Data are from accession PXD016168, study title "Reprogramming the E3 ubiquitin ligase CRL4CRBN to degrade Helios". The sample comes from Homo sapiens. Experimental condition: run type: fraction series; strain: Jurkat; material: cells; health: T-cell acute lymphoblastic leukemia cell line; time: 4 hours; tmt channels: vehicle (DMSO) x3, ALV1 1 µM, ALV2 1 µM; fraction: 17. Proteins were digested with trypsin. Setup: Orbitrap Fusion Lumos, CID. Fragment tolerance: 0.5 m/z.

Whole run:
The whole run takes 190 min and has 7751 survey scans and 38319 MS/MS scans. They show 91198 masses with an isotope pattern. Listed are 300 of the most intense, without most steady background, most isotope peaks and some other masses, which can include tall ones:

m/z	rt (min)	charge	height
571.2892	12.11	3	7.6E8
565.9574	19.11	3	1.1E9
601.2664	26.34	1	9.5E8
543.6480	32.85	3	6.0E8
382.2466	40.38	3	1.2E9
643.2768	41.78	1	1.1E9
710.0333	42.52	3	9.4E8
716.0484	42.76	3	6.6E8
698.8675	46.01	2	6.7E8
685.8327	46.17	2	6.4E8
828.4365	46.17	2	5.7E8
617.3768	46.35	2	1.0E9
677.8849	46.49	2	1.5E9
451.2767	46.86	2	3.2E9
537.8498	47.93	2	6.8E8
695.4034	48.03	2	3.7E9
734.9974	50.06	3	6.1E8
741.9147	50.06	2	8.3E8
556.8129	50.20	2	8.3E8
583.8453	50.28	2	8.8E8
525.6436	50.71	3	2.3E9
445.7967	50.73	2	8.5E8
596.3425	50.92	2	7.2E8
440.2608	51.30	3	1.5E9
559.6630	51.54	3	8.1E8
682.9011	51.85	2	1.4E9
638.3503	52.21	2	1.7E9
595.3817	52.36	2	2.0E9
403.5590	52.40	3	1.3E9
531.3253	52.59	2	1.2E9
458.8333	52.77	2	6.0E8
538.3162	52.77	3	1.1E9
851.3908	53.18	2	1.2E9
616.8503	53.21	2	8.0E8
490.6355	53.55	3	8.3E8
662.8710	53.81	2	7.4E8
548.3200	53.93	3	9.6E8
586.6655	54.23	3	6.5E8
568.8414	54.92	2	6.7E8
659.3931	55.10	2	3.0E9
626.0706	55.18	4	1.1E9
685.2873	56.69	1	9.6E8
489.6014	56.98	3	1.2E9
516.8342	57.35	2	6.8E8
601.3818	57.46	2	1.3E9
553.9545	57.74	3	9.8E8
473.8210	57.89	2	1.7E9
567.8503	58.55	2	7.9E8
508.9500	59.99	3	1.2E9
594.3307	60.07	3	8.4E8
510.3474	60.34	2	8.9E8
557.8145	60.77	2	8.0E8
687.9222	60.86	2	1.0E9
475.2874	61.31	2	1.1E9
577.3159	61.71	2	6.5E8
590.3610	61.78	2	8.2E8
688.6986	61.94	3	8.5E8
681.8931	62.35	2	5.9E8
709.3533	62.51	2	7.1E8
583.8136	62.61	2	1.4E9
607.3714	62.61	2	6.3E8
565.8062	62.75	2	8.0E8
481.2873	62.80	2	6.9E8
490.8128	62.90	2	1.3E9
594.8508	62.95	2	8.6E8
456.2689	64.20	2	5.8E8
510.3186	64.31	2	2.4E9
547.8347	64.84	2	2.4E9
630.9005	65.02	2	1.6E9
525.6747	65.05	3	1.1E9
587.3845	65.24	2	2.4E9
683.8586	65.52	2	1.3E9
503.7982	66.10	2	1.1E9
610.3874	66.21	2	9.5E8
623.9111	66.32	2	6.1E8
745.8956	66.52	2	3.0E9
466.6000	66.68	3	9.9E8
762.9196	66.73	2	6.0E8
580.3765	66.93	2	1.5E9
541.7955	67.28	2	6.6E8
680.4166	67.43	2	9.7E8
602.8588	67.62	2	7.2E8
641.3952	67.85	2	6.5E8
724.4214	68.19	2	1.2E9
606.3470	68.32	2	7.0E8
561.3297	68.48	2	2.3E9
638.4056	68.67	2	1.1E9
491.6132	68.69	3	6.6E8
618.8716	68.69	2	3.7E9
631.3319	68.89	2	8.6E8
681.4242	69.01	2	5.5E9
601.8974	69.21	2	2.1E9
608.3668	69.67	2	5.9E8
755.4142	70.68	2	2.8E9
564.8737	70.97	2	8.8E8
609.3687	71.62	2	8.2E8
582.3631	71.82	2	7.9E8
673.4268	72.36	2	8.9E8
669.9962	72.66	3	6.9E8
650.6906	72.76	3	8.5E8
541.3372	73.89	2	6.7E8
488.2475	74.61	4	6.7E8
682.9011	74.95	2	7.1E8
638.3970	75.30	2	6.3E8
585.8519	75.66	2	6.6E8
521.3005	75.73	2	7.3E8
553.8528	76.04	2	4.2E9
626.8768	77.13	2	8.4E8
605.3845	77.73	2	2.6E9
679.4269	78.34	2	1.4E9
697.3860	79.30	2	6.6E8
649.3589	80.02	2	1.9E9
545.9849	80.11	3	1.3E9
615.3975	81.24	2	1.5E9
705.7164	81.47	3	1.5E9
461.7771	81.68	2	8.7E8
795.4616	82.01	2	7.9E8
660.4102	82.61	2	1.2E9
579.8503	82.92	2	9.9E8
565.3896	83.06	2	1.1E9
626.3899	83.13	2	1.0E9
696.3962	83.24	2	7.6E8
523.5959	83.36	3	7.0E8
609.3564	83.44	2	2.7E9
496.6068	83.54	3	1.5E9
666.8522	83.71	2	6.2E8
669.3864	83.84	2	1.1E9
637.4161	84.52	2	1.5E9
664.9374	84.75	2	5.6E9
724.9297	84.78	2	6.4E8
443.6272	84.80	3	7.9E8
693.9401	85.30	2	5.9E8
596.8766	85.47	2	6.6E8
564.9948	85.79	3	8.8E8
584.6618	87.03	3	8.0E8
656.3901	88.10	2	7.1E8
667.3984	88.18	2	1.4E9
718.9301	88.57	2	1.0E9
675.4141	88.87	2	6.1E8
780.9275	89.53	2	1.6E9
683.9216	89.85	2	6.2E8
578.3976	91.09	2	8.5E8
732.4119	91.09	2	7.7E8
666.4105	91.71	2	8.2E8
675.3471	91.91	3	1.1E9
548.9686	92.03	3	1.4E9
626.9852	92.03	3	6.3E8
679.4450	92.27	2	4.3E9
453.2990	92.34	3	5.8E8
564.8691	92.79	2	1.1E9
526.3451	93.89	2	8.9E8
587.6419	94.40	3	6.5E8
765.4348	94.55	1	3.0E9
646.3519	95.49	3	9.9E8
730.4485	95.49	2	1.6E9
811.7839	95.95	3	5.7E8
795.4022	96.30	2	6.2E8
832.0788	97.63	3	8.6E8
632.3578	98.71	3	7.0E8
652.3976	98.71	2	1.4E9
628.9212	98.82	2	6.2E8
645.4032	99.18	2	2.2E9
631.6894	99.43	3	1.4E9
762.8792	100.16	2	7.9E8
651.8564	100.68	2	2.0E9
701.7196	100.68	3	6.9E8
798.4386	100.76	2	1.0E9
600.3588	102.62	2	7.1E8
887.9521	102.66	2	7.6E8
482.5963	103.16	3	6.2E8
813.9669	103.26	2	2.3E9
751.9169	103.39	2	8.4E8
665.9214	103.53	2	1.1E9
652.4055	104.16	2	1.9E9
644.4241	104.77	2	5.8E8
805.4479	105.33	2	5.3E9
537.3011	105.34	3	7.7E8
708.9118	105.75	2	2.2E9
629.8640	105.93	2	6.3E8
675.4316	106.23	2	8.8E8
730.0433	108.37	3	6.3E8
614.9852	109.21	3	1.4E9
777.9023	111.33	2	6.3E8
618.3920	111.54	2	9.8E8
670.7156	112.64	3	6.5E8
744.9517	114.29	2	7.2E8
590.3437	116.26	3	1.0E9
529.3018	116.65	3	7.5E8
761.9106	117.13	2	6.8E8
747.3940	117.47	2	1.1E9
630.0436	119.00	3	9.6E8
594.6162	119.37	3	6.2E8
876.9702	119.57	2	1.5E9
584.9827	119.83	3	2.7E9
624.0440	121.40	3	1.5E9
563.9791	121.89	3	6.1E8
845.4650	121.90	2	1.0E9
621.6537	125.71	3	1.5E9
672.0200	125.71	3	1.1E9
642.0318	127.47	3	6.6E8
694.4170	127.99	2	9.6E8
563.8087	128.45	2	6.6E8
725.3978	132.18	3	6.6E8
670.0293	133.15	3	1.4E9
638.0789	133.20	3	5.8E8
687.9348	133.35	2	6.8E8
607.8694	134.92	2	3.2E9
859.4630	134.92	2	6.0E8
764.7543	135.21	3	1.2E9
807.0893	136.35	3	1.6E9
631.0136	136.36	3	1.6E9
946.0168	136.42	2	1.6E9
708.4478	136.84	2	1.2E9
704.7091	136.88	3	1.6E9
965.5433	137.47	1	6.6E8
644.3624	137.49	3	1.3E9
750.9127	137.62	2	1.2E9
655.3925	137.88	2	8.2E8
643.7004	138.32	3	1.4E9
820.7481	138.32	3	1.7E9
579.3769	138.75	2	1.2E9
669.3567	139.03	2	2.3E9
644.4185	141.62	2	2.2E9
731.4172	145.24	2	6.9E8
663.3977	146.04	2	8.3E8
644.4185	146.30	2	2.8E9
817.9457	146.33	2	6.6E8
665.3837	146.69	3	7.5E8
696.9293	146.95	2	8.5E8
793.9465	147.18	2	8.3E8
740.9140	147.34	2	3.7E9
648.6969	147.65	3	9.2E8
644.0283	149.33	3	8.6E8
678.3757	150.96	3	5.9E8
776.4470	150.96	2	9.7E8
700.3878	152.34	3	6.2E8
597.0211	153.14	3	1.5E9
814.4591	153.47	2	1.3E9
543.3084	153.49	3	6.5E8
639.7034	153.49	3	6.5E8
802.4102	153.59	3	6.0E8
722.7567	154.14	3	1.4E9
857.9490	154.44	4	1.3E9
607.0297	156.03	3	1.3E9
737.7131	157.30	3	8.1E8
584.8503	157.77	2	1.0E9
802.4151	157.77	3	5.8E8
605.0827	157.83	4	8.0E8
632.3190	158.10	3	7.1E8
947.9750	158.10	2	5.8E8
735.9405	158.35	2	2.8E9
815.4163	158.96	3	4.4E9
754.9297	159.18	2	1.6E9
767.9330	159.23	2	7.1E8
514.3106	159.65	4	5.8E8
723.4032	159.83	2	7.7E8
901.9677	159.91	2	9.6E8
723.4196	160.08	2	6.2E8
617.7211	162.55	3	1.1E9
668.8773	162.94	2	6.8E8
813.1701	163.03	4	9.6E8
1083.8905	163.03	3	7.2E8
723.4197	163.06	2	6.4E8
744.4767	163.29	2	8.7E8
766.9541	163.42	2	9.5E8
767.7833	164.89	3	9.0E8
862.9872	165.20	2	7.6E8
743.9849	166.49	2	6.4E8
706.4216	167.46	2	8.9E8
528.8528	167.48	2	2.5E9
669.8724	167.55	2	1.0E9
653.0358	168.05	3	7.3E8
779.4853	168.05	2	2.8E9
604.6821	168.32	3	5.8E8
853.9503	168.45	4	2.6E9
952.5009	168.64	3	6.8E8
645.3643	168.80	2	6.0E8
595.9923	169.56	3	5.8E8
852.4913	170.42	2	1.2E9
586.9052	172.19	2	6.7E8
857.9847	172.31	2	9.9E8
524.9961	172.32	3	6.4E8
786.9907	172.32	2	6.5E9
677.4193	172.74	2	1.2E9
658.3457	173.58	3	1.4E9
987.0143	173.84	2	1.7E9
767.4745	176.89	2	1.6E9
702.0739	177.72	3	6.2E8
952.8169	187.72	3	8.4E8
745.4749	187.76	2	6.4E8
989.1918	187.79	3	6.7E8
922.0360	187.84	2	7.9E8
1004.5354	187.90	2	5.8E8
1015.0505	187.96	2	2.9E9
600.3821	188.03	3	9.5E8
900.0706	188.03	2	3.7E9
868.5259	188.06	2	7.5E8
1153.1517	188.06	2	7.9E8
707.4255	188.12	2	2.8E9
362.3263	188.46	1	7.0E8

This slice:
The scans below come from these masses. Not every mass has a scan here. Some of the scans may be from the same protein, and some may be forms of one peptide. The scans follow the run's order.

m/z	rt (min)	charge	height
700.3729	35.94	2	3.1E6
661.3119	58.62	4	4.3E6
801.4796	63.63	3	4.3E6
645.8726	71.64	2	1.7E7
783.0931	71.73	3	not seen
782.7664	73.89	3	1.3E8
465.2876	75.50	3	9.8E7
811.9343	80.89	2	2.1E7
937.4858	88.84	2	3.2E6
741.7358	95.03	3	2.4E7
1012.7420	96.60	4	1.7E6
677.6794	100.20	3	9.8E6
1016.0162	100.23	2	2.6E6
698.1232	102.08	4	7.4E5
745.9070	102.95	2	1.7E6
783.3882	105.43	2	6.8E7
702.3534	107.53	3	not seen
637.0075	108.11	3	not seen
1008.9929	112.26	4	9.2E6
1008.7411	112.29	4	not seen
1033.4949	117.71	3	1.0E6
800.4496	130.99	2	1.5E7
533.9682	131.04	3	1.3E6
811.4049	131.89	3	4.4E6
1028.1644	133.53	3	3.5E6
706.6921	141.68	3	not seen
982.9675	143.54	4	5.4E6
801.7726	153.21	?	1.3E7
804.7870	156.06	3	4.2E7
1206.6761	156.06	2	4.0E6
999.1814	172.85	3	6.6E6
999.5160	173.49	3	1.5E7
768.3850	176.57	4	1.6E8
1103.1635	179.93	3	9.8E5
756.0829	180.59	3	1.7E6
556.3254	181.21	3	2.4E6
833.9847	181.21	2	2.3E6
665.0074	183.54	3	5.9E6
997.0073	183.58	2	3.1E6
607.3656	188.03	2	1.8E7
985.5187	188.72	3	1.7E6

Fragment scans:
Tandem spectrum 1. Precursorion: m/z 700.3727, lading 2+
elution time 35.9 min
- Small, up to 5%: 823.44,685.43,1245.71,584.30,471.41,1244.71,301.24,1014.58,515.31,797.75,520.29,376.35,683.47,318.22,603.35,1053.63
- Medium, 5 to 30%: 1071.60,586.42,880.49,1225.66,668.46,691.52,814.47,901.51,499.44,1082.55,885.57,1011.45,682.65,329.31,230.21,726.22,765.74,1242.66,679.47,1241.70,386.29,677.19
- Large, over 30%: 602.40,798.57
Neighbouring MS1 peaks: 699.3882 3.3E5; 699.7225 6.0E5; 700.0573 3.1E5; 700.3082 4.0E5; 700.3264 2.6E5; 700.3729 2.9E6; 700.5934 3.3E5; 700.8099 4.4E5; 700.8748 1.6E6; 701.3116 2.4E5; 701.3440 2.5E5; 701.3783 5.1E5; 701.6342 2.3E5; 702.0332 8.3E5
Peak identities: 515.31 y5 | 602.40 y6 +S | 814.47 y8 +PD | 901.51 y9 +S | 1014.58 y10 +L | 1071.60 y11 +G | 329.31 b1 +[TMT6plex]-V | 386.29 b2 +G | 499.44 b3 +L | 586.42 b4 +S | 683.47 b5 +P | 798.57 b6 +D | 885.57 b7 +S | 1225.66 b11 | 584.30 y6-H2O | 301.24 a1 | 471.41 a3 | 691.52 precursor-H2O 2+ | 603.35 y6 iso1
Best hit: [TMT6plex]-VGLSPDSPAGDR (confidence 99%)

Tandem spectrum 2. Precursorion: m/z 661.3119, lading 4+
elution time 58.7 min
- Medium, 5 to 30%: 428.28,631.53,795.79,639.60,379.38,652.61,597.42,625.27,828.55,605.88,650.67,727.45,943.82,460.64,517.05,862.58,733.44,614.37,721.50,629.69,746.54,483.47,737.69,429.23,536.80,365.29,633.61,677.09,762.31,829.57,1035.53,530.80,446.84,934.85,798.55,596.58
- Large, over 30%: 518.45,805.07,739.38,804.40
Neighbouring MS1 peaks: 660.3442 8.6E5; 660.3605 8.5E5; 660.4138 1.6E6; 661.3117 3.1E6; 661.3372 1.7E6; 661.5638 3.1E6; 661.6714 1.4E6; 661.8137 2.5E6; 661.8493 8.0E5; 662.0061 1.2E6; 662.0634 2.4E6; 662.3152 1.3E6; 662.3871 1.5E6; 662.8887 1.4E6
Peak identities: 428.28 y4 | 614.37 y6 +AD | 727.45 y7 +L | 828.55 y8 +T | 483.47 y9 2+ +H | 804.40 y15 2+ | 943.82 y17 2+ +YD | 597.42 b3 +[TMT6plex]-ETH | 379.38 b4 2+ +C[Carbamidomethyl] | 460.64 b5 2+ +Y | 1035.53 b6 +D | 518.45 b6 2+ | 746.54 b11 2+ | 605.88 b13 3+ +WH | 639.60 b14 3+ +T | 739.38 b4-H2O or b17 3+ | 429.23 y4 iso1 | 829.57 y8 iso1
Best hit: [TMT6plex]-ETHC[Carbamidomethyl]YDPGSNTWHTLADGPVR (confidence 99%)

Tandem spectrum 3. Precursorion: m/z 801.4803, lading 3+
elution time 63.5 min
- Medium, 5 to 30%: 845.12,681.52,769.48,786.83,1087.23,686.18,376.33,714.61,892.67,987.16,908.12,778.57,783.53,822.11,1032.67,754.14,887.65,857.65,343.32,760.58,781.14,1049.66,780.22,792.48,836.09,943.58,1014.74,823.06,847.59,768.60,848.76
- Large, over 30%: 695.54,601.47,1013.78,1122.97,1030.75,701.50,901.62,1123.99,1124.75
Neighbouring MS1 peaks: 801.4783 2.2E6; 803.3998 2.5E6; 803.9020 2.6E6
Peak identities: 376.33 y1 +K[TMT6plex] | 601.47 y3 +PQ | 714.61 y4 +L | 1013.78 y7 +PTT | 686.18 y8 2+ +K[TMT6plex] | 778.57 y10 2+ +GQ | 822.11 y11 2+ +S | 857.65 y12 2+ +A | 908.12 y13 2+ +T | 943.58 y14 2+ +A | 987.16 y15 2+ +S | 1030.75 y16 2+ +S | 343.32 b1 +[TMT6plex]-I | 760.58 b6 | 847.59 b7 +S | 1032.67 b9 +GQ | 695.54 b10 2+ +K[TMT6plex] | 845.12 b13 2+ +PTT | 901.62 b14 2+ +L | 836.09 b13-H2O 2+ | 892.67 b14-H2O 2+ | 1014.74 y7 iso1
Best hit: [TMT6plex]-ISSATASGQK[TMT6plex]PTTLPQK[TMT6plex] (confidence 99%)

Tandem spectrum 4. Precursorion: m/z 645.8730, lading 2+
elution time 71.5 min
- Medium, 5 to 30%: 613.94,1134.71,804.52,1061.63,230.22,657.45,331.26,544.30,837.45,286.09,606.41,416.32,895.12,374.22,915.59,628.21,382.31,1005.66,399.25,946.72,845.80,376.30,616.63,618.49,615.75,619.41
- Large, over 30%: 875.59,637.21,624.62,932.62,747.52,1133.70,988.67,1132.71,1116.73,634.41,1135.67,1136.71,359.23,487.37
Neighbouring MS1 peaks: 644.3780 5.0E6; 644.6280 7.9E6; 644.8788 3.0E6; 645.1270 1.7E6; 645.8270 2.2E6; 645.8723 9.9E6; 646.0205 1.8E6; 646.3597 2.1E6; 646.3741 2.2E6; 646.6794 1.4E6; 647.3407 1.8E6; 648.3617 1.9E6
Peak identities: 416.32 y3 +LQR | 544.30 y4 +Q | 657.45 y5 +L | 804.52 y6 +F | 932.62 y7 +Q | 359.23 b1 +[TMT6plex]-E | 487.37 b2 +Q | 634.41 b3 +F | 747.52 b4 +L | 875.59 b5 +Q | 988.67 b6 +L | 1116.73 b7 +Q | 399.25 y3-NH3 | 915.59 y7-NH3 | 331.26 a1 | 606.41 a3 | 637.21 precursor-H2O 2+
Best hit: [TMT6plex]-EQFLQLQR (confidence 99%)

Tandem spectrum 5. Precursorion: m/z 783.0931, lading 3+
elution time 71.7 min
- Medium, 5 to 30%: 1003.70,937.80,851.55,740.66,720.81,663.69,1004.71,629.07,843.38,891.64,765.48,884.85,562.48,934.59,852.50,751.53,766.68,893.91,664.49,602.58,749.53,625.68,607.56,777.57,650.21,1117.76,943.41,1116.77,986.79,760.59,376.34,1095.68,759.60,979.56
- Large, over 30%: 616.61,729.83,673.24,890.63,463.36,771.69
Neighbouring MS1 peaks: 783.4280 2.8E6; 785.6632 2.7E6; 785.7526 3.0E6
Peak identities: 376.34 y1 +K[TMT6plex] | 463.36 y2 +S | 562.48 y3 +V | 777.57 y5 +NT | 890.63 y6 +L | 1003.70 y7 +I | 1116.77 y8 +I | 851.55 b6 | 979.56 b7 +Q | 616.61 b9 2+ +N[Deamidated]H | 673.24 b10 2+ +I | 729.83 b11 2+ +I | 986.79 b16 2+ | 607.56 b9-H2O 2+ | 852.50 b6 iso1 | 891.64 y6 iso1 | 1004.71 y7 iso1
Best hit: [TMT6plex]-GGTQYDQN[Deamidated]HIILNTVSK[TMT6plex] (confidence 75%); [TMT6plex]-GGTQ[Deamidated]YDQNHIILNTVSK[TMT6plex] (confidence 10%); [TMT6plex]-GGTQYDQ[Deamidated]NHIILNTVSK[TMT6plex] (confidence 5%)
The doubt is over which residue is modified.

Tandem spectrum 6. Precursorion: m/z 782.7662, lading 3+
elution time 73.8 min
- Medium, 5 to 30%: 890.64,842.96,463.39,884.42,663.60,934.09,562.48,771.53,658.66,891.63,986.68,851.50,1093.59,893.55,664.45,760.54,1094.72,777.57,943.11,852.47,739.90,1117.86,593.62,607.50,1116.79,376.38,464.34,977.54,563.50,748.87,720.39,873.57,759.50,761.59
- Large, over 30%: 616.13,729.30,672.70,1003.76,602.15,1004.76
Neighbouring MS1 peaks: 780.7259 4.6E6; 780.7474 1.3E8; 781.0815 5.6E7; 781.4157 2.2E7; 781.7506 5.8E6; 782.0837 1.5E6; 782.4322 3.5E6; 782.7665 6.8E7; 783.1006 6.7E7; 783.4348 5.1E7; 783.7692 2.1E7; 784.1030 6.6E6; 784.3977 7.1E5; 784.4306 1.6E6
Peak identities: 376.38 y1 +K[TMT6plex] | 463.39 y2 +S | 562.48 y3 +V | 777.57 y5 +NT | 890.64 y6 +L | 1003.76 y7 +I | 1116.79 y8 +I | 748.87 y11 2+ +QNH | 851.50 b6 | 1093.59 b8 +QN | 616.13 b9 2+ +H | 672.70 b10 2+ +I | 729.30 b11 2+ +I | 759.50 y5-H2O | 760.54 y5-NH3 | 873.57 y6-NH3 | 663.60 y4 or b10-H2O 2+ | 464.34 y2 iso1 | 563.50 y3 iso1 | 761.59 y5-NH3 iso1 | 891.63 y6 iso1
Best hit: [TMT6plex]-GGTQYDQNHIILNTVSK[TMT6plex] (confidence 99%)

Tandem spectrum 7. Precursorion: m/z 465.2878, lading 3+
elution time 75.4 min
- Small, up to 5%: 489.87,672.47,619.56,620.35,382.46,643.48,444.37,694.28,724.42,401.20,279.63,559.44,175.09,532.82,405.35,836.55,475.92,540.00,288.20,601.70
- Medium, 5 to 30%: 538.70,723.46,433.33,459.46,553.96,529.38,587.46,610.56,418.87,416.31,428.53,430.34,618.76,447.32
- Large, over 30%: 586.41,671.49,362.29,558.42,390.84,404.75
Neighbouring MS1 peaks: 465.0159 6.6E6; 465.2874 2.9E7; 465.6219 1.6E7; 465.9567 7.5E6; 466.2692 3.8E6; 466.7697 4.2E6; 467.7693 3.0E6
Peak identities: 175.09 y1 +R | 288.20 y2 +L | 416.31 y3 +Q | 529.38 y4 +L | 586.41 y5 +G | 723.46 y6 +H | 362.29 y6 2+ | 836.55 y7 +L | 418.87 y7 2+ | 430.34 b2 +[TMT6plex]-SL | 558.42 b3 +Q | 671.49 b4 +L | 404.75 b5 2+ +H | 433.33 b6 2+ +G | 489.87 b7 2+ +L | 553.96 b8 2+ +Q | 610.56 b9 2+ +L | 643.48 a4 | 459.46 precursor-H2O 3+ | 559.44 b3 iso1 | 587.46 y5 iso1 | 672.47 b4 iso1 | 724.42 y6 iso1
Best hit: [TMT6plex]-SLQLHGLQLR (confidence 99%)

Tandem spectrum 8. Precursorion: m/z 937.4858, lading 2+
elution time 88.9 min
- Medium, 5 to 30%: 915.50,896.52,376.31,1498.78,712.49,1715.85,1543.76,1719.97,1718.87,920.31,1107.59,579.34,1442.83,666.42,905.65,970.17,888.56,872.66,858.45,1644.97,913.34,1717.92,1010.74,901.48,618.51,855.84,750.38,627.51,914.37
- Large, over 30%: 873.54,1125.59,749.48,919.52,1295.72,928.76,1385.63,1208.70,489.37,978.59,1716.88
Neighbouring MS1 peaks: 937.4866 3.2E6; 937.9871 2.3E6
Peak identities: 376.31 y1 +K[TMT6plex] | 489.37 y2 +I | 618.51 y3 +E | 749.48 y4 +M | 978.59 y6 +ND | 1107.59 y7 +E | 1208.70 y8 +T | 1295.72 y9 +S | 1442.83 y10 +F | 1543.76 y11 +T | 579.34 b3 +[TMT6plex]-TTF | 666.42 b4 +S | 896.52 b6 +TE | 1125.59 b8 +ND | 1385.63 b10 +ME | 1498.78 b11 +I | 928.76 precursor-H2O 2+ | 750.38 y4 iso1
Best hit: [TMT6plex]-TTFSTENDMEIK[TMT6plex] (confidence 99%)

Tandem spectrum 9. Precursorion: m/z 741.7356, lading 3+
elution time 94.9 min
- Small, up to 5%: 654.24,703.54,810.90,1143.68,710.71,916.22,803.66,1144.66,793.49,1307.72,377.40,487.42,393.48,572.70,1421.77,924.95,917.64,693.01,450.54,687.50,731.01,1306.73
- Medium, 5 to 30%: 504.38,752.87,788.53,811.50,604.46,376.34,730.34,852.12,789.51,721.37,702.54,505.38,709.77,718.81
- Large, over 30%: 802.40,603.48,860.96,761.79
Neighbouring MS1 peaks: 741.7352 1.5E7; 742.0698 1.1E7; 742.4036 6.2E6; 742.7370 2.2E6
Peak identities: 376.34 y1 +K[TMT6plex] | 504.38 y2 +Q | 603.48 y3 +V | 702.54 y4 +V | 803.66 y5 +T | 917.64 y6 +N | 687.50 b5 | 788.53 b6 +T | 1143.68 b9 +PEE | 1306.73 b10 +Y | 761.79 b12 2+ +NT | 810.90 b13 2+ +V | 487.42 y2-NH3 | 377.40 y1 iso1 | 505.38 y2 iso1 | 604.46 y3 iso1 | 703.54 y4 iso1 | 789.51 b6 iso1
Best hit: [TMT6plex]-ELGSATPEEYNTVVQK[TMT6plex] (confidence 99%)

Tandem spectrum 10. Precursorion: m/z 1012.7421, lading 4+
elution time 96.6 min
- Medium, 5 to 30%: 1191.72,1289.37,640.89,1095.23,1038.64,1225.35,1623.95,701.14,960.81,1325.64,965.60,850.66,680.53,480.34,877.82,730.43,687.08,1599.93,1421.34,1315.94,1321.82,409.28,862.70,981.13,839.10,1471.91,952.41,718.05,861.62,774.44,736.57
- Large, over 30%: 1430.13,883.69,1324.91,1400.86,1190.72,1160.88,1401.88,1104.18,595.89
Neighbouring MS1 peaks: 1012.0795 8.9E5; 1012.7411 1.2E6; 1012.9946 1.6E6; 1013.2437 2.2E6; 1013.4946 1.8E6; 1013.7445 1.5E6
Peak identities: 409.28 y3 +PHR | 480.34 y4 +A | 680.53 y6 +TV | 850.66 y8 +GL | 965.60 y9 +D | 1190.72 y11 +PQ | 595.89 y11 2+ | 1400.86 y13 +PI | 701.14 y13 2+ | 1471.91 y14 +A | 736.57 y14 2+ | 1599.93 y15 +Q | 952.41 b7 | 718.05 b11 2+ | 839.10 b13 2+ +QN | 960.81 b15 2+ +NE | 1104.18 b18 2+ +SSL | 1160.88 b19 2+ +I | 1225.35 b20 2+ +E | 1289.37 b21 2+ +Q | 1324.91 b22 2+ +A | 1430.13 b24 2+ +PI | 1038.64 b17-H2O 2+ | 1095.23 b18-H2O 2+ | 1315.94 b22-H2O 2+ | 1191.72 y11 iso1 | 1401.88 y13 iso1
Best hit: [TMT6plex]-AQNNSAHGDYM[Oxidation]QNNESSLIEQAPIPQDGLTVAPHR (confidence 90%)

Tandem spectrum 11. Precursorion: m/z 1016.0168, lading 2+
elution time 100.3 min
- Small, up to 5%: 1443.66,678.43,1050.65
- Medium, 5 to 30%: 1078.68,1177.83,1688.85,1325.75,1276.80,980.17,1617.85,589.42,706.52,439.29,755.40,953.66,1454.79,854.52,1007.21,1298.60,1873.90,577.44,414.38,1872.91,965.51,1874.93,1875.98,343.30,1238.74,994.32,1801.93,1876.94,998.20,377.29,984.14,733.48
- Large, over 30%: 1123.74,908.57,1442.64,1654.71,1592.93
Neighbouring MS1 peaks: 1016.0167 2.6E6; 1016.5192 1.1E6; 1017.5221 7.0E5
Peak identities: 439.29 y3 +TYR | 755.40 y6 +SND | 854.52 y7 +V | 953.66 y8 +V | 1123.74 y10 +GI | 1238.74 y11 +D | 1325.75 y12 +S | 1454.79 y13 +E | 1617.85 y14 +Y | 1688.85 y15 +A | 343.30 b1 +[TMT6plex]-L | 414.38 b2 +A | 577.44 b3 +Y | 706.52 b4 +E | 908.57 b6 +SD | 965.51 b7 +G | 1078.68 b8 +I | 1177.83 b9 +V | 1276.80 b10 +V | 1592.93 b13 +SND | 678.43 a4 | 1050.65 a8 | 1007.21 precursor-H2O 2+
Best hit: [TMT6plex]-LAYESDGIVVSNDTYR (confidence 99%)

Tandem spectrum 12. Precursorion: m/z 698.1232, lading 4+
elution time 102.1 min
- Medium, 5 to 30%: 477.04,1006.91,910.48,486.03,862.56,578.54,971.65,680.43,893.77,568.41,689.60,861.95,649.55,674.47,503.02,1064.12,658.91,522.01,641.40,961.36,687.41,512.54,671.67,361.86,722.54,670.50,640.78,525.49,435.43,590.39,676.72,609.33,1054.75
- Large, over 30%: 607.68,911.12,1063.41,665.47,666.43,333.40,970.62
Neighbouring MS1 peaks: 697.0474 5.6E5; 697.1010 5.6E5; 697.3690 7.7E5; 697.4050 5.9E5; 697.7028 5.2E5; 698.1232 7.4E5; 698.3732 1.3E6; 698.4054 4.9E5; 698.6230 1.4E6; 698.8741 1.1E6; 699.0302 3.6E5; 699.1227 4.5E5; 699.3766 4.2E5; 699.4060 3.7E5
Peak identities: 568.41 y5 | 665.47 y6 +P | 333.40 y6 2+ | 503.02 y9 2+ +PEL | 861.95 y19 2+ | 910.48 y20 2+ +P | 607.68 y20 3+ | 961.36 y21 2+ +T | 641.40 y21 3+ | 609.33 b3 +[TMT6plex]-HLE | 722.54 b4 +I | 361.86 b4 2+ | 435.43 b5 2+ +F | 970.62 b6 +T | 893.77 b17 2+ | 1006.91 b19 2+ +PE | 671.67 b19 3+ | 1063.41 b20 2+ +L | 486.03 b6 2+ or y15 3+ | 971.65 b6 iso1
Best hit: [TMT6plex]-HLEIFTPPGGGGHGGAAPELPPAQPR (confidence 90%)

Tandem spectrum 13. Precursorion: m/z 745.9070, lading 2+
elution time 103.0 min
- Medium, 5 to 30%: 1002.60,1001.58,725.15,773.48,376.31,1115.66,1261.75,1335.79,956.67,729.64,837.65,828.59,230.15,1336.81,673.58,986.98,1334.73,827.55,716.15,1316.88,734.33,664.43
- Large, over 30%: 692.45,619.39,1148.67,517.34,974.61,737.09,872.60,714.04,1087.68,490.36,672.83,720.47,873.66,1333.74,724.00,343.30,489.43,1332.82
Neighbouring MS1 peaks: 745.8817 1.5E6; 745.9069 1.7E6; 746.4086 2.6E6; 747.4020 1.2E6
Peak identities: 517.34 y4 | 872.60 y7 +EPE | 1001.58 y8 +E | 1148.67 y9 +F | 343.30 b1 +[TMT6plex]-L | 490.36 b2 +F | 619.39 b3 +E | 974.61 b6 +EPE | 1087.68 b7 +L | 1316.88 b9 +TQ | 827.55 b5-H2O | 956.67 b6-H2O | 720.47 a4 | 737.09 precursor-H2O 2+ | 873.66 y7 iso1
Best hit: [TMT6plex]-LFEEPELTQR (confidence 98%)

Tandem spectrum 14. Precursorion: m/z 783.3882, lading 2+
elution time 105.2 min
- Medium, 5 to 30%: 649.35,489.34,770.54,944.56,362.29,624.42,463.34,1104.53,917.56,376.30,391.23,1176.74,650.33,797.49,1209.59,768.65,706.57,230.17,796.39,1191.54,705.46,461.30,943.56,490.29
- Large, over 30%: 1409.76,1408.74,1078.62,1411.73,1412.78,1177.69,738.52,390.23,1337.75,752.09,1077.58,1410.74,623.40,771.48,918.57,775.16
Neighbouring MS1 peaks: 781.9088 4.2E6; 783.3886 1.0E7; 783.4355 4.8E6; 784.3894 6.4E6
Peak identities: 376.30 y1 +K[TMT6plex] | 463.34 y2 +S | 623.40 y3 +C[Carbamidomethyl] | 770.54 y4 +F | 917.56 y5 +F | 1077.58 y6 +C[Carbamidomethyl] | 1176.74 y7 +V | 390.23 b1 +[TMT6plex]-C[Carbamidomethyl] | 489.34 b2 +V | 649.35 b3 +C[Carbamidomethyl] | 796.39 b4 +F | 943.56 b5 +F | 362.29 a1 | 461.30 a2 | 391.23 b1 iso1 | 490.29 b2 iso1
Best hit: [TMT6plex]-C[Carbamidomethyl]VC[Carbamidomethyl]FFC[Carbamidomethyl]SK[TMT6plex] (confidence 99%)

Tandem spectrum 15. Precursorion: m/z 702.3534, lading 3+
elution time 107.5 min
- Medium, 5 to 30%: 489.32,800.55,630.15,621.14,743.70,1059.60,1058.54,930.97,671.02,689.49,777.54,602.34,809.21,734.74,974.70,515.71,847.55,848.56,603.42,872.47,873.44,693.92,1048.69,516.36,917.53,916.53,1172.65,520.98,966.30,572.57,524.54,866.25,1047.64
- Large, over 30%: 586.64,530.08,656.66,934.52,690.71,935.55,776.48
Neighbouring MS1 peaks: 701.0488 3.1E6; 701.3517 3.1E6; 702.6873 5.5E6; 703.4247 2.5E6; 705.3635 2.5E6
Peak identities: 489.32 y4 | 602.34 y5 +I | 689.49 y6 +S | 776.48 y7 +S | 847.55 y8 +A | 934.52 y9 +S | 1047.64 y10 +I | 524.54 y10 2+ | 872.47 b6 | 1058.54 b7 +W | 530.08 b7 2+ | 586.64 b8 2+ +I | 630.15 b9 2+ +S | 809.21 b13 2+ | 866.25 b14 2+ +N | 966.30 b16 2+ +EA | 916.53 y9-H2O | 917.53 y9-NH3 | 693.92 y13-H2O 2+ | 656.66 b10-H2O 2+ | 743.70 b12-H2O 2+ | 777.54 y7 iso1
Best hit: [TMT6plex]-NEIN[Deamidated]GNWISASSINEAR (confidence 60%); [TMT6plex]-NEINGN[Deamidated]WISASSINEAR (confidence 15%); [TMT6plex]-N[Deamidated]EINGNWISASSINEAR (confidence 15%)
The doubt is over which residue is modified.

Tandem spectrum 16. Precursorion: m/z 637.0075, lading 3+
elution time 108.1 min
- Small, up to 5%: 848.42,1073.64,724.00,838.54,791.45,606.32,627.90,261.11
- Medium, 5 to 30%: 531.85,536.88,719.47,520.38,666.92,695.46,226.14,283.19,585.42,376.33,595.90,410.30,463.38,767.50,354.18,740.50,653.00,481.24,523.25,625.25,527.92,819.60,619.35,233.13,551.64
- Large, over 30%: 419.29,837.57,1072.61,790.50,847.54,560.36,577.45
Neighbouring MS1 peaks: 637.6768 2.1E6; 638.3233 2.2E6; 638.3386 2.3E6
Peak identities: 376.33 y1 +K[TMT6plex] | 463.38 y2 +S | 520.38 y3 +G | 577.45 y4 +G | 740.50 y5 +Y | 837.57 y6 +P | 419.29 y6 2+ | 531.85 y8 2+ +PQ | 560.36 y9 2+ +G | 595.90 y10 2+ +A | 606.32 b3 +[TMT6plex]-MNM | 719.47 b4 +L | 790.50 b5 +A | 847.54 b6 +G | 1072.61 b8 +PQ | 536.88 b8 2+ | 585.42 b9 2+ +P | 666.92 b10 2+ +Y | 695.46 b11 2+ +G | 724.00 b12 2+ +G | 767.50 b13 2+ +S | 527.92 b8-H2O 2+ | 791.45 b5 iso1 | 838.54 y6 iso1 | 848.42 b6 iso1 | 1073.64 b8 iso1
Best hit: [TMT6plex]-MNMLAGPQPYGGSK[TMT6plex] (confidence 99%)

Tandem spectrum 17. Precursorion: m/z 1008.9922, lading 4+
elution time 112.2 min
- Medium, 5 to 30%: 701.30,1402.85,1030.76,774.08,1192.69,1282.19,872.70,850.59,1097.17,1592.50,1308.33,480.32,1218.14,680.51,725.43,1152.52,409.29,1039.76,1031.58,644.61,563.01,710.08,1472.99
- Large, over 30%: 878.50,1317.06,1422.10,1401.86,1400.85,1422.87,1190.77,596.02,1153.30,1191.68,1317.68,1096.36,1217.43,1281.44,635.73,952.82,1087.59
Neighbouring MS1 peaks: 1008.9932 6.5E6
Peak identities: 409.29 y3 +PHR | 480.32 y4 +A | 680.51 y6 +TV | 850.59 y8 +GL | 1190.77 y11 +PQD | 596.02 y11 2+ | 1400.85 y13 +PI | 952.82 b15 2+ | 1096.36 b18 2+ +SSL | 1153.30 b19 2+ +I | 1217.43 b20 2+ +E | 1317.06 b22 2+ +QA | 1422.10 b24 2+ +PI | 1592.50 b27 2+ +PQD | 1087.59 b18-H2O 2+ | 701.30 y13 2+ or b11-H2O 2+ | 1191.68 y11 iso1
Best hit: [TMT6plex]-AQNN[Deamidated]SAHGDYMQNNESSLIEQAPIPQDGLTVAPHR (confidence 30%); [TMT6plex]-AQN[Deamidated]NSAHGDYMQNNESSLIEQAPIPQDGLTVAPHR (confidence 30%); [TMT6plex]-AQ[Deamidated]NNSAHGDYMQNNESSLIEQAPIPQDGLTVAPHR (confidence 15%); [TMT6plex]-AQNNSAHGDYMQNN[Deamidated]ESSLIEQAPIPQDGLTVAPHR (confidence 10%)
The doubt is over which residue is modified.

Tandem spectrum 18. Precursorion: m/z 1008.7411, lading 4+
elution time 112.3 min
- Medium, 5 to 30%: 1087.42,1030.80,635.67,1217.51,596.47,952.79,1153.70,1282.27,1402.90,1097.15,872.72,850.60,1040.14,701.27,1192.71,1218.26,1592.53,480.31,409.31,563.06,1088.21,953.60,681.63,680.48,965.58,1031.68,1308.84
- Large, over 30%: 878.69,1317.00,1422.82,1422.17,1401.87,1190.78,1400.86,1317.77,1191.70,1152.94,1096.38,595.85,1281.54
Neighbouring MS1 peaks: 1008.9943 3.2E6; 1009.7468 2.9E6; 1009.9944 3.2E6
Against scan 10, this peptide measures about 16.00 Da lighter. The peaks in common include scan 10's y3, y4, y6, y8, y9, y11, y11 2+ and y13. Shifted by that mass, divided by the ion's charge: that scan's b18 2+ to 1096.38, b19 2+ to 1152.94, b20 2+ to 1217.51, b21 2+ to 1281.54, b22 2+ to 1317.00.
Peak identities: 409.31 y3 +PHR | 480.31 y4 +A | 680.48 y6 +TV | 850.60 y8 +GL | 965.58 y9 +D | 1190.78 y11 +PQ | 595.85 y11 2+ | 1400.86 y13 +PI | 681.63 y19 3+ | 563.06 b9 2+ | 1096.38 b18 2+ | 1152.94 b19 2+ +I | 1217.51 b20 2+ +E | 1281.54 b21 2+ +Q | 1317.00 b22 2+ +A | 1030.80 b17-H2O 2+ | 952.79 b15 2+ or b7 | 1191.70 y11 iso1
Best hit: [TMT6plex]-AQNNSAHGDYMQNNESSLIEQAPIPQDGLTVAPHR (confidence 90%)

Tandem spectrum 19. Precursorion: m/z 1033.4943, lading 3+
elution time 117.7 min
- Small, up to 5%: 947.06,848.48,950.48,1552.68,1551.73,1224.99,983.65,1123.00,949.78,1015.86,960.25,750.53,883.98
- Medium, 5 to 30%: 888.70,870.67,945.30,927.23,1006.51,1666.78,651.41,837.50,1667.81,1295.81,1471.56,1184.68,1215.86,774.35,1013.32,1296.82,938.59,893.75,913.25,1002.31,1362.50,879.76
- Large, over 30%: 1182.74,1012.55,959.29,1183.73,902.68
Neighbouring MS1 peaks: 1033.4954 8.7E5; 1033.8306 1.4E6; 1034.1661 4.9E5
Peak identities: 651.41 y4 | 750.53 y5 +V | 837.50 y6 +S | 938.59 y7 +T | 1182.74 y9 +PF | 1295.81 y10 +L | 774.35 y12 2+ +DH | 848.48 b6 | 1551.73 b13 | 1666.78 b14 +D | 902.68 b15 2+ +H | 959.29 b16 2+ +L | 1183.73 y9 iso1 | 1552.68 b13 iso1 | 1667.81 b14 iso1
Best hit: [TMT6plex]-VM[Oxidation]EGGETEEATGDDHLPFTSVGSMK[TMT6plex] (confidence 99%)

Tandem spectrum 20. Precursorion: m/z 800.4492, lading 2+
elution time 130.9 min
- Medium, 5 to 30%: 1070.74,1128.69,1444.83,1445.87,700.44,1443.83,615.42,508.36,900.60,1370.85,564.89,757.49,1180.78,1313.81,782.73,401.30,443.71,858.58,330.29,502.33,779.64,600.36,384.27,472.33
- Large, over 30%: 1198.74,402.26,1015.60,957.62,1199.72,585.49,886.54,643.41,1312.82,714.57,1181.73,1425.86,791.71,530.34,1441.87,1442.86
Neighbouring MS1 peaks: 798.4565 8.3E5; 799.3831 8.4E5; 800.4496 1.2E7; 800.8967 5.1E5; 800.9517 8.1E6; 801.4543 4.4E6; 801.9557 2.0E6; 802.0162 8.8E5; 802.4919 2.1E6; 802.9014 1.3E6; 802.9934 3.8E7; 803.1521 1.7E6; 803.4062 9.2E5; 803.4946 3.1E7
Peak identities: 401.30 y3 +LLR | 472.33 y4 +A | 585.49 y5 +L | 714.57 y6 +E | 900.60 y8 +GE | 957.62 y9 +G | 1070.74 y10 +L | 1198.74 y11 +Q | 1313.81 y12 +D | 402.26 b2 +[TMT6plex]-GD | 530.34 b3 +Q | 643.41 b4 +L | 700.44 b5 +G | 757.49 b6 +G | 886.54 b7 +E | 1015.60 b8 +E | 1128.69 b9 +L | 1312.82 b11 +AL | 1425.86 b12 +L | 1180.78 y11-H2O | 384.27 b2-H2O | 502.33 a3 | 615.42 a4 | 858.58 a7 | 1181.73 b10-H2O or y11-NH3 | 791.71 precursor-H2O 2+
Best hit: [TMT6plex]-GDQLGGEELALLR (confidence 99%)

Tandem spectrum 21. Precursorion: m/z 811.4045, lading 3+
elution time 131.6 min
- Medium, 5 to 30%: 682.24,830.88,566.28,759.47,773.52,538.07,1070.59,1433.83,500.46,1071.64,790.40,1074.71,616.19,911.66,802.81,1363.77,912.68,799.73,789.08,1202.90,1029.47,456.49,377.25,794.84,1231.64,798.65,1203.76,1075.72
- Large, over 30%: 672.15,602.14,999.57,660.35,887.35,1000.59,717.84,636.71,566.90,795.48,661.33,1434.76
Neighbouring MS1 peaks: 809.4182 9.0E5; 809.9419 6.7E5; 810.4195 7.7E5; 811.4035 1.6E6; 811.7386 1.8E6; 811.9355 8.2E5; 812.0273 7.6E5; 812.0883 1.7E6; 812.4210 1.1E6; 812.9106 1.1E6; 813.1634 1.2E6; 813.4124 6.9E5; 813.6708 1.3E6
Peak identities: 377.25 y3 +SDR | 660.35 y6 +PGE | 773.52 y7 +L | 999.57 y9 +PE | 500.46 y9 2+ | 1070.59 y10 +A | 616.19 y11 2+ +C[Carbamidomethyl] | 798.65 b6 | 911.66 b7 +L | 456.49 b7 2+ | 1074.71 b8 +Y | 538.07 b8 2+ | 602.14 b10 2+ +GA | 682.24 b11 2+ +C[Carbamidomethyl] | 1433.83 b12 +A | 717.84 b12 2+ | 830.88 b14 2+ +PE | 887.35 b15 2+ +L | 661.33 y6 iso1 | 1000.59 y9 iso1 | 1071.64 y10 iso1 | 1075.72 b8 iso1
Best hit: [TMT6plex]-VATAPELYGAC[Carbamidomethyl]APELPGESDR (confidence 90%)

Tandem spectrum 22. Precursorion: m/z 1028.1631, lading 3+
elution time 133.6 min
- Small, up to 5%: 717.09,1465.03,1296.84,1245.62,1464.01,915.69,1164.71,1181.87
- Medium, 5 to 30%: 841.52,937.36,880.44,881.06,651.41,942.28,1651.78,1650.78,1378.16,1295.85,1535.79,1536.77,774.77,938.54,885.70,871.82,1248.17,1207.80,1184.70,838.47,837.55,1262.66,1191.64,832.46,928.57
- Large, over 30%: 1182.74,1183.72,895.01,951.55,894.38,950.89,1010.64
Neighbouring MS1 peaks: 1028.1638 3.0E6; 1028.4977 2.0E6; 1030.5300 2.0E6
Compared with scan 19, this peptide measures about 15.99 Da lighter. Shared peaks include that scan's y4, y6, y9, y10 and y12 2+. Shifted by that mass, divided by the ion's charge: scan 19's b6 to 832.46, b13 to 1535.79, b14 to 1650.78, b15 2+ to 894.38, b16 2+ to 950.89.
Peak identities: 651.41 y4 | 837.55 y6 +SV | 1182.74 y9 +PFT | 1295.85 y10 +L | 717.09 y11 2+ +H | 774.77 y12 2+ +D | 832.46 b6 | 1191.64 b9 +TEE | 1262.66 b10 +A | 1535.79 b13 +TGD | 1650.78 b14 +D | 894.38 b15 2+ +H | 950.89 b16 2+ +L | 1164.71 y9-H2O | 1181.87 y20-H2O 2+ | 942.28 b16-H2O 2+ | 1207.80 b21-H2O 2+ | 1183.72 y9 iso1 | 1296.84 y10 iso1 | 1536.77 b13 iso1 | 1651.78 b14 iso1
Best hit: [TMT6plex]-VMEGGETEEATGDDHLPFTSVGSMK[TMT6plex] (confidence 90%)

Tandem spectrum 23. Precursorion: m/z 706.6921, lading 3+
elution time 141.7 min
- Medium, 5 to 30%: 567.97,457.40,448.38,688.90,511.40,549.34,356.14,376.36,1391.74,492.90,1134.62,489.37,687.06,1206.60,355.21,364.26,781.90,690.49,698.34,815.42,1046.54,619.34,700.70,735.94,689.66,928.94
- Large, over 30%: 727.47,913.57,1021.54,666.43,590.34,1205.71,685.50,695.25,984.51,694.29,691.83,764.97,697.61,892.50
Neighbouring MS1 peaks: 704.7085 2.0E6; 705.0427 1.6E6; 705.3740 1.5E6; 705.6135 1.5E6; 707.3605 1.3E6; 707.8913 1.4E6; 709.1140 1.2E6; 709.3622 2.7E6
Peak identities: 489.37 y4 | 590.34 y5 +T | 727.47 y6 +H | 364.26 y6 2+ | 913.57 y7 +W | 457.40 y7 2+ | 984.51 y8 +A | 492.90 y8 2+ | 549.34 y9 2+ +L | 666.43 b3 +[TMT6plex]-SWY | 892.50 b5 +PE | 1021.54 b6 +E | 511.40 b6 2+ | 1134.62 b7 +L | 567.97 b7 2+ | 1205.71 b8 +A | 1391.74 b9 +W | 764.97 b10 2+ +H | 815.42 b11 2+ +T | 928.94 b13 2+ +NL | 448.38 y7-H2O 2+ | 700.70 precursor-H2O 3+ | 1206.60 b8 iso1
Best hit: [TMT6plex]-SWYPEELAWHTNLSR (confidence 99%)

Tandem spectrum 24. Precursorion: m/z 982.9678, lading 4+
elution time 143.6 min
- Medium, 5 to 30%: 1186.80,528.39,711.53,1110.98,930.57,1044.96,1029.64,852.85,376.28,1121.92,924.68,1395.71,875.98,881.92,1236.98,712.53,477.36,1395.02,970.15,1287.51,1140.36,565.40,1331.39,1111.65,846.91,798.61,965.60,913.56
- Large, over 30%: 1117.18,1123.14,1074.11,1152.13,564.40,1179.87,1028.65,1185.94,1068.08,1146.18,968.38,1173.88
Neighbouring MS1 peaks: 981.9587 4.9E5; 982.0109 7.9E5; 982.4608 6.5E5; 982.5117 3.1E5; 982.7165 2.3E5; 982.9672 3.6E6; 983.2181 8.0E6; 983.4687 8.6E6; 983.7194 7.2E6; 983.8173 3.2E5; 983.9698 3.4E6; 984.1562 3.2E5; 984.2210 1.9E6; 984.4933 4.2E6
Peak identities: 376.28 y1 +K[TMT6plex] | 477.36 y2 +T | 564.40 y3 +S | 711.53 y4 +F | 798.61 y5 +S | 913.56 y6 +D | 1028.65 y7 +D | 875.98 b15 2+ | 1121.92 b19 2+ | 1236.98 b21 2+ +ET | 1287.51 b22 2+ +T | 1395.02 b24 2+ +SQ | 565.40 y3 iso1 | 1029.64 y7 iso1
Best hit: NQIHLFSEPQFQGHSQSFEETTSQIDDSFSTK[TMT6plex] (confidence 90%)

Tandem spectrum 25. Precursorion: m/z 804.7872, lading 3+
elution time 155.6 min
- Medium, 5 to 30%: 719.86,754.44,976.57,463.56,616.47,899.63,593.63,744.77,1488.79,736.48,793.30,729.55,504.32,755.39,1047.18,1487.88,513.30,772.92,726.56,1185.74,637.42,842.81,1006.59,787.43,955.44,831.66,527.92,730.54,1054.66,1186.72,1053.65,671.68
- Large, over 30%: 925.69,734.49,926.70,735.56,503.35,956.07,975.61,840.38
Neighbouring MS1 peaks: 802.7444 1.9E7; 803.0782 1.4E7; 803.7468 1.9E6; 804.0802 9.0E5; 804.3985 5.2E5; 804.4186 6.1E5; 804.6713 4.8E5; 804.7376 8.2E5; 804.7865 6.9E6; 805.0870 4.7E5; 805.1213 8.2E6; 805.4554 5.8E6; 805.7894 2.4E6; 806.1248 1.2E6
Peak identities: 503.35 y4 | 616.47 y5 +I | 729.55 y6 +L | 925.69 y8 +PV | 463.56 y8 2+ | 1053.65 y9 +Q | 719.86 y13 2+ | 840.38 y16 2+ +PGS | 734.49 b5 | 975.61 b8 +PGS | 1185.74 b10 +PL | 593.63 b10 2+ | 1487.88 b13 +SSQ | 744.77 b13 2+ | 793.30 b14 2+ +P | 842.81 b15 2+ +V | 955.44 b17 2+ +LI | 1054.66 b9-H2O | 671.68 b12-H2O 2+ | 504.32 y4 iso1 | 730.54 y6 iso1 | 926.70 y8 iso1 | 976.57 b8 iso1 | 1186.72 b10 iso1
Best hit: [TMT6plex]-FAQSAPGSPLSSQPVLITVQR (confidence 90%)

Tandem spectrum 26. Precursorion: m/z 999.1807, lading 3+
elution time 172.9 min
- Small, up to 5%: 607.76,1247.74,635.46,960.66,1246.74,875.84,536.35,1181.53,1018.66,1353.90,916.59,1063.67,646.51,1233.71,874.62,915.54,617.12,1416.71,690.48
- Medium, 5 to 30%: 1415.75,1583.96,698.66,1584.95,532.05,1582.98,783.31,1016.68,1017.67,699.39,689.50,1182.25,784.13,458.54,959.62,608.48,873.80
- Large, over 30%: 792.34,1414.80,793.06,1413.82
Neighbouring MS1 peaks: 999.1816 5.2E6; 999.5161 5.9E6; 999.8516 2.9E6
Peak identities: 536.35 y2 +C[Carbamidomethyl]K[TMT6plex] | 635.46 y3 +V | 959.62 y6 +PNI | 1016.68 y7 +G | 1246.74 y9 +TE | 1582.98 y13 | 792.34 y13 2+ | 873.80 y14 2+ +Y | 689.50 b4 | 915.54 b6 +PE | 532.05 b7 2+ +F | 1413.82 b10 +STY | 783.31 y13-H2O 2+ | 1233.71 b9-NH3 | 698.66 b10-H2O 2+ | 690.48 b4 iso1 | 1017.67 y7 iso1
Best hit: [TMT6plex]-FTPNPEFSTYPPAATEGPNIVC[Carbamidomethyl]K[TMT6plex] (confidence 90%)

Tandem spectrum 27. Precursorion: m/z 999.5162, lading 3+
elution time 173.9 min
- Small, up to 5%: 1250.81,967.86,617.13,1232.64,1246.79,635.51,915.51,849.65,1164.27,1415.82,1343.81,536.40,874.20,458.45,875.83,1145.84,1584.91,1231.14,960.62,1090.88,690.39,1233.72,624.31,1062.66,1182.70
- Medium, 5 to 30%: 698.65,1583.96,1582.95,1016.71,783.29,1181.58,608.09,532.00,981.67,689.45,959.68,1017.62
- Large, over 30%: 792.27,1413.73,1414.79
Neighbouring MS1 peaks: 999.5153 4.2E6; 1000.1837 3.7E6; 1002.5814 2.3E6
Peak identities: 536.40 y2 +C[Carbamidomethyl]K[TMT6plex] | 635.51 y3 +V | 959.68 y6 +PNI | 1016.71 y7 +G | 1246.79 y9 +TE | 1582.95 y13 | 792.27 y13 2+ | 967.86 y16 2+ +STY | 689.45 b4 | 915.51 b6 +PE | 1062.66 b7 +F | 532.00 b7 2+ | 1413.73 b10 +STY | 875.83 b14 2+ | 1181.58 b20 2+ | 783.29 y13-H2O 2+ | 1232.64 b9-H2O | 698.65 b10-H2O 2+ | 981.67 b16-H2O 2+ | 690.39 b4 iso1 | 960.62 y6 iso1 | 1017.62 y7 iso1 | 1414.79 b10 iso1 | 1583.96 y13 iso1
Best hit: [TMT6plex]-FTPNPEFSTYPPAATEGPNIVC[Carbamidomethyl]K[TMT6plex] with an M+1 precursor (confidence 98%)

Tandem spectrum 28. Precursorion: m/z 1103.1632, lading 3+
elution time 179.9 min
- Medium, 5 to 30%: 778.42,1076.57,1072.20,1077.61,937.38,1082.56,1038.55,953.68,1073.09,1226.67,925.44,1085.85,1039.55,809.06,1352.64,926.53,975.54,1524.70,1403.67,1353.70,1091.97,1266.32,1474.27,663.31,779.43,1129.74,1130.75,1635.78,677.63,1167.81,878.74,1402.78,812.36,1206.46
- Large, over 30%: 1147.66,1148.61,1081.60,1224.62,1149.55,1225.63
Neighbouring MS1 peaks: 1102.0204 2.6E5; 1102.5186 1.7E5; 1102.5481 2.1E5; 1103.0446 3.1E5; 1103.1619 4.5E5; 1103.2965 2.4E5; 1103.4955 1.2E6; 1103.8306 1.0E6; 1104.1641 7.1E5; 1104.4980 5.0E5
Peak identities: 663.31 y6 | 778.42 y7 +D | 925.44 y8 +M[Oxidation] | 1038.55 y9 +L | 1224.62 y11 +GE | 1352.64 y12 +Q | 953.68 y17 2+ | 812.36 b5 | 975.54 b6 +Y | 1076.57 b7 +T | 1147.66 b8 +A | 1402.78 b11 +PSA | 1206.46 y11-H2O | 1072.20 y20-H2O 2+ | 779.43 y7 iso1 | 1039.55 y9 iso1 | 1148.61 b8 iso1 | 1225.63 y11 iso1 | 1353.70 y12 iso1
Best hit: [TMT6plex]-SFFSNYTAPSATMSSFQGELM[Oxidation]DGDQTSR (confidence 90%)

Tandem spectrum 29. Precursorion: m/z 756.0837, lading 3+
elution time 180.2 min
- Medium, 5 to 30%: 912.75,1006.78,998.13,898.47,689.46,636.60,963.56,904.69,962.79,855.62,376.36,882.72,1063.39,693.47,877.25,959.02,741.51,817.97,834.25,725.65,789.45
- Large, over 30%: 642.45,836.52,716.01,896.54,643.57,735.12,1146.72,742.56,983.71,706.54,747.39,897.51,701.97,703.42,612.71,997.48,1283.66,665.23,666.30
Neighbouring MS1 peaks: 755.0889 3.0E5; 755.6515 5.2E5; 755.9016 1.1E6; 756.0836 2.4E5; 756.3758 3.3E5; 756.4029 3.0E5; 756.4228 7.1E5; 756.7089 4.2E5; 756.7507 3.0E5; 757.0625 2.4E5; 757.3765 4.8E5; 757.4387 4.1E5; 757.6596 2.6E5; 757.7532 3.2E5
Peak identities: 689.46 y6 | 836.52 y7 +F | 1146.72 y11 | 1283.66 y12 +H | 642.45 y12 2+ | 706.54 y14 2+ +GA | 962.79 y19 2+ | 742.56 b5 | 855.62 b6 +L | 912.75 b7 +G | 983.71 b8 +A | 716.01 b13 2+ | 789.45 b14 2+ +F | 817.97 b15 2+ +G
Best hit: [TMT6plex]-ITQAVLGAHD[Dehydrated]GGVFGLC[Carbamidomethyl]ALR (confidence 85%)

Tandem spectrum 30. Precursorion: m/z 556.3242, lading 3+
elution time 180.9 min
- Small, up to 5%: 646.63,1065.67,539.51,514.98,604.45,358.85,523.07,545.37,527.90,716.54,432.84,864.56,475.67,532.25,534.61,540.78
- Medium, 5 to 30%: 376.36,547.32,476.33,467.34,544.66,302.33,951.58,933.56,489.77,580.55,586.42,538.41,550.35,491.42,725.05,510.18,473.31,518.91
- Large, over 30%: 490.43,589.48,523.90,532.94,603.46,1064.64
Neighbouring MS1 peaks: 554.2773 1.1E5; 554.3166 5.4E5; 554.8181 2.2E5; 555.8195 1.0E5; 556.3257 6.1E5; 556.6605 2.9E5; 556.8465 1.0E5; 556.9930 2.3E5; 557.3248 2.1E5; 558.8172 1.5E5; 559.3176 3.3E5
Peak identities: 376.36 y1 +K[TMT6plex] | 490.43 y2 +N | 716.54 y4 +LI | 358.85 y4 2+ | 864.56 b5 | 432.84 b5 2+ | 951.58 b6 +S | 476.33 b6 2+ | 589.48 b8 2+ +LI | 646.63 b9 2+ +N | 473.31 y2-NH3 | 933.56 b6-H2O | 467.34 b6-H2O 2+ | 580.55 b8-H2O 2+ | 302.33 y3 2+ or b3 2+ | 523.90 b7-H2O 2+ or y7-H2O 2+ | 532.94 y7 2+ or b7 2+ | 586.42 y3-NH3 or b3-NH3 | 603.46 y3 or b3 | 1064.64 b7 or y7 | 491.42 y2 iso1
Best hit: [TMT6plex]-LMEFNSLINK[TMT6plex] (confidence 99%)

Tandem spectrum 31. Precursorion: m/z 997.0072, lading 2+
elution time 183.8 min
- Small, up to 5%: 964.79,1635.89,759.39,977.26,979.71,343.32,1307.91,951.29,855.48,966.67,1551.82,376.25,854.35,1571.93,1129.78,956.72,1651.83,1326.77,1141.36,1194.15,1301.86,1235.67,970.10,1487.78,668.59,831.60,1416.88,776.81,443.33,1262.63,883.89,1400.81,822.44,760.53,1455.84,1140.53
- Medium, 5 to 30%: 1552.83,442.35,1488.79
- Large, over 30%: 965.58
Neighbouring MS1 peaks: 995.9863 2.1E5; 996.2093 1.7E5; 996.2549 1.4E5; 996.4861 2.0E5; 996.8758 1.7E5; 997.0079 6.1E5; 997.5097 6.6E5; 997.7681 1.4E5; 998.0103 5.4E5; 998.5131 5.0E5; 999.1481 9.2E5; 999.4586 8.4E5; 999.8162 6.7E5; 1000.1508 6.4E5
Peak identities: 1551.82 y13 | 343.32 b1 +[TMT6plex]-I | 442.35 b2 +V | 854.35 b6 | 443.33 b2 iso1
Best hit: [TMT6plex]-IVPEGEWGQFM[Oxidation]DALR (confidence 90%)

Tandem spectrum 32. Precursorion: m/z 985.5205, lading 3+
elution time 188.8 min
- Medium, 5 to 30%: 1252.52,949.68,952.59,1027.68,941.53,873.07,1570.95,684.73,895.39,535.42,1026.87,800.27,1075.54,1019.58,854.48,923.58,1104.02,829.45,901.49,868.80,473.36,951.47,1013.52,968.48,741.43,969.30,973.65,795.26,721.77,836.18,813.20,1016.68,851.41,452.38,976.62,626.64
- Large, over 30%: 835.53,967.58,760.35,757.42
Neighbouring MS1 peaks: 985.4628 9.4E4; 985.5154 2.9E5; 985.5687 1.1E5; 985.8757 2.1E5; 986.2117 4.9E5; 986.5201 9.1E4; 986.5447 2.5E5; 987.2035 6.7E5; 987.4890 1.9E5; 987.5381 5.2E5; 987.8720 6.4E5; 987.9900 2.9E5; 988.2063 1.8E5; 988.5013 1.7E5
Peak identities: no ion series assigned
Best hit: unknown

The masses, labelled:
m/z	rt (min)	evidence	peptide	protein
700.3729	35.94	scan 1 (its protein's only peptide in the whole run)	[TMT6plex]-VGLSPDSPAGDR	CASKIN2 (rests on one peptide)
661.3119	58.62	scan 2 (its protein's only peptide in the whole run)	[TMT6plex]-ETHC[Carbamidomethyl]YDPGSNTWHTLADGPVR	KLHL22 (rests on one peptide)
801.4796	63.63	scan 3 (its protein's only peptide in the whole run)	[TMT6plex]-ISSATASGQK[TMT6plex]PTTLPQK[TMT6plex]	TTLL5 (rests on one peptide)
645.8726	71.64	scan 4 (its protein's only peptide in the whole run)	[TMT6plex]-EQFLQLQR	NIN (or a close relative) (rests on one peptide)
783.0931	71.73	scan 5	[TMT6plex]-GGTQYDQN[Deamidated]HIILNTVSK[TMT6plex] (site uncertain)	CRYBG1
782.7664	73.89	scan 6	[TMT6plex]-GGTQYDQNHIILNTVSK[TMT6plex]	CRYBG1
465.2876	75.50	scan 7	[TMT6plex]-SLQLHGLQLR	NSUN2
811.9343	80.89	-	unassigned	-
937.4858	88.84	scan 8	[TMT6plex]-TTFSTENDMEIK[TMT6plex]	RB1CC1
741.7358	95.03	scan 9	[TMT6plex]-ELGSATPEEYNTVVQK[TMT6plex]	ATR
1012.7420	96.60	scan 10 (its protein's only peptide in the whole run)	[TMT6plex]-AQNNSAHGDYM[Oxidation]QNNESSLIEQAPIPQDGLTVAPHR	ZCCHC2 (rests on one peptide)
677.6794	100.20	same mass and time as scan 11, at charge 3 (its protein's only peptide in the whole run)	[TMT6plex]-LAYESDGIVVSNDTYR	ZC3H12A (rests on one peptide)
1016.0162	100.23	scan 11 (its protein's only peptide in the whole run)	[TMT6plex]-LAYESDGIVVSNDTYR	ZC3H12A (rests on one peptide)
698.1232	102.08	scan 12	[TMT6plex]-HLEIFTPPGGGGHGGAAPELPPAQPR	FOXK2
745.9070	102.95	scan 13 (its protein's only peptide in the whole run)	[TMT6plex]-LFEEPELTQR	BTBD6 (rests on one peptide)
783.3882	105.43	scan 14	[TMT6plex]-C[Carbamidomethyl]VC[Carbamidomethyl]FFC[Carbamidomethyl]SK[TMT6plex]	POLR2A
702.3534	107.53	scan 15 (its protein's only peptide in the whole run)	[TMT6plex]-NEIN[Deamidated]GNWISASSINEAR (site uncertain)	PDCD4 (rests on one peptide)
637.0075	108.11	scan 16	[TMT6plex]-MNMLAGPQPYGGSK[TMT6plex]	TNKS1BP1
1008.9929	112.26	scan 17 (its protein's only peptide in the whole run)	[TMT6plex]-AQNN[Deamidated]SAHGDYMQNNESSLIEQAPIPQDGLTVAPHR (site uncertain)	ZCCHC2 (rests on one peptide)
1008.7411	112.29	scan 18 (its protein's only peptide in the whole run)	[TMT6plex]-AQNNSAHGDYMQNNESSLIEQAPIPQDGLTVAPHR	ZCCHC2 (rests on one peptide)
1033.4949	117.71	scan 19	[TMT6plex]-VM[Oxidation]EGGETEEATGDDHLPFTSVGSMK[TMT6plex]	CRYBG1
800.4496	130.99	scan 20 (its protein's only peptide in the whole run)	[TMT6plex]-GDQLGGEELALLR	TNFAIP8L1 (rests on one peptide)
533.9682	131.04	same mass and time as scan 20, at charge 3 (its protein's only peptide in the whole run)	[TMT6plex]-GDQLGGEELALLR	TNFAIP8L1 (rests on one peptide)
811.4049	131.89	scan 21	[TMT6plex]-VATAPELYGAC[Carbamidomethyl]APELPGESDR	RB1CC1
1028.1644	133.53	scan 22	[TMT6plex]-VMEGGETEEATGDDHLPFTSVGSMK[TMT6plex]	CRYBG1
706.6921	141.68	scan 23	[TMT6plex]-SWYPEELAWHTNLSR	NSUN2
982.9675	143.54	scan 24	NQIHLFSEPQFQGHSQSFEETTSQIDDSFSTK[TMT6plex]	CRYBG1
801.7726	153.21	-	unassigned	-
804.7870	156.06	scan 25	[TMT6plex]-FAQSAPGSPLSSQPVLITVQR	FOXK2
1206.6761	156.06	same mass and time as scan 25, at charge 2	[TMT6plex]-FAQSAPGSPLSSQPVLITVQR	FOXK2
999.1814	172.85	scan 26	[TMT6plex]-FTPNPEFSTYPPAATEGPNIVC[Carbamidomethyl]K[TMT6plex]	RNF34
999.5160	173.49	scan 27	[TMT6plex]-FTPNPEFSTYPPAATEGPNIVC[Carbamidomethyl]K[TMT6plex] with an M+1 precursor	RNF34
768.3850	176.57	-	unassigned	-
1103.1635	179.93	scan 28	[TMT6plex]-SFFSNYTAPSATMSSFQGELM[Oxidation]DGDQTSR	RNF34
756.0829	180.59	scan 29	[TMT6plex]-ITQAVLGAHD[Dehydrated]GGVFGLC[Carbamidomethyl]ALR	EML2
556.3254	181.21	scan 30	[TMT6plex]-LMEFNSLINK[TMT6plex]	ATR
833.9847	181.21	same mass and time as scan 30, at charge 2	[TMT6plex]-LMEFNSLINK[TMT6plex]	ATR
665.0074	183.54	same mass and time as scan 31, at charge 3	[TMT6plex]-IVPEGEWGQFM[Oxidation]DALR	NSUN2
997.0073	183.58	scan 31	[TMT6plex]-IVPEGEWGQFM[Oxidation]DALR	NSUN2
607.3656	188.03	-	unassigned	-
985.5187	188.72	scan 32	unassigned	-

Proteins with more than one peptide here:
- Scans 5, 6, 19, 22 and 24: 3 peptides of Beta/gamma crystallin domain-containing protein 1 (CRYBG1, Q9Y4K1). These scans cover residues 1651-1675, 1823-1854 and 2101-2117 of its 2131 residues.
- Scans 7, 23 and 31: 3 peptides of RNA cytosine C(5)-methyltransferase NSUN2 (NSUN2, Q08J23). These scans cover residues 57-71, 119-133 and 292-301 of its 767 residues.
- Scans 8 and 21: 2 peptides of RB1-inducible coiled-coil protein 1 (RB1CC1, Q8TDY2). These scans cover residues 90-101 and 1403-1423 of its 1594 residues.
- Scans 9 and 30: 2 peptides of Serine/threonine-protein kinase ATR (ATR, Q13535). These scans cover residues 17-32 and 2338-2347 of its 2644 residues.
- Scans 12 and 25: 2 peptides of Forkhead box protein K2 (FOXK2, Q01167). These scans cover residues 79-104 and 421-441 of its 660 residues.
- Scans 26, 27 and 28: 2 peptides of E3 ubiquitin-protein ligase RNF34 (RNF34, Q969K3). These scans cover residues 41-63 and 178-205 of its 372 residues.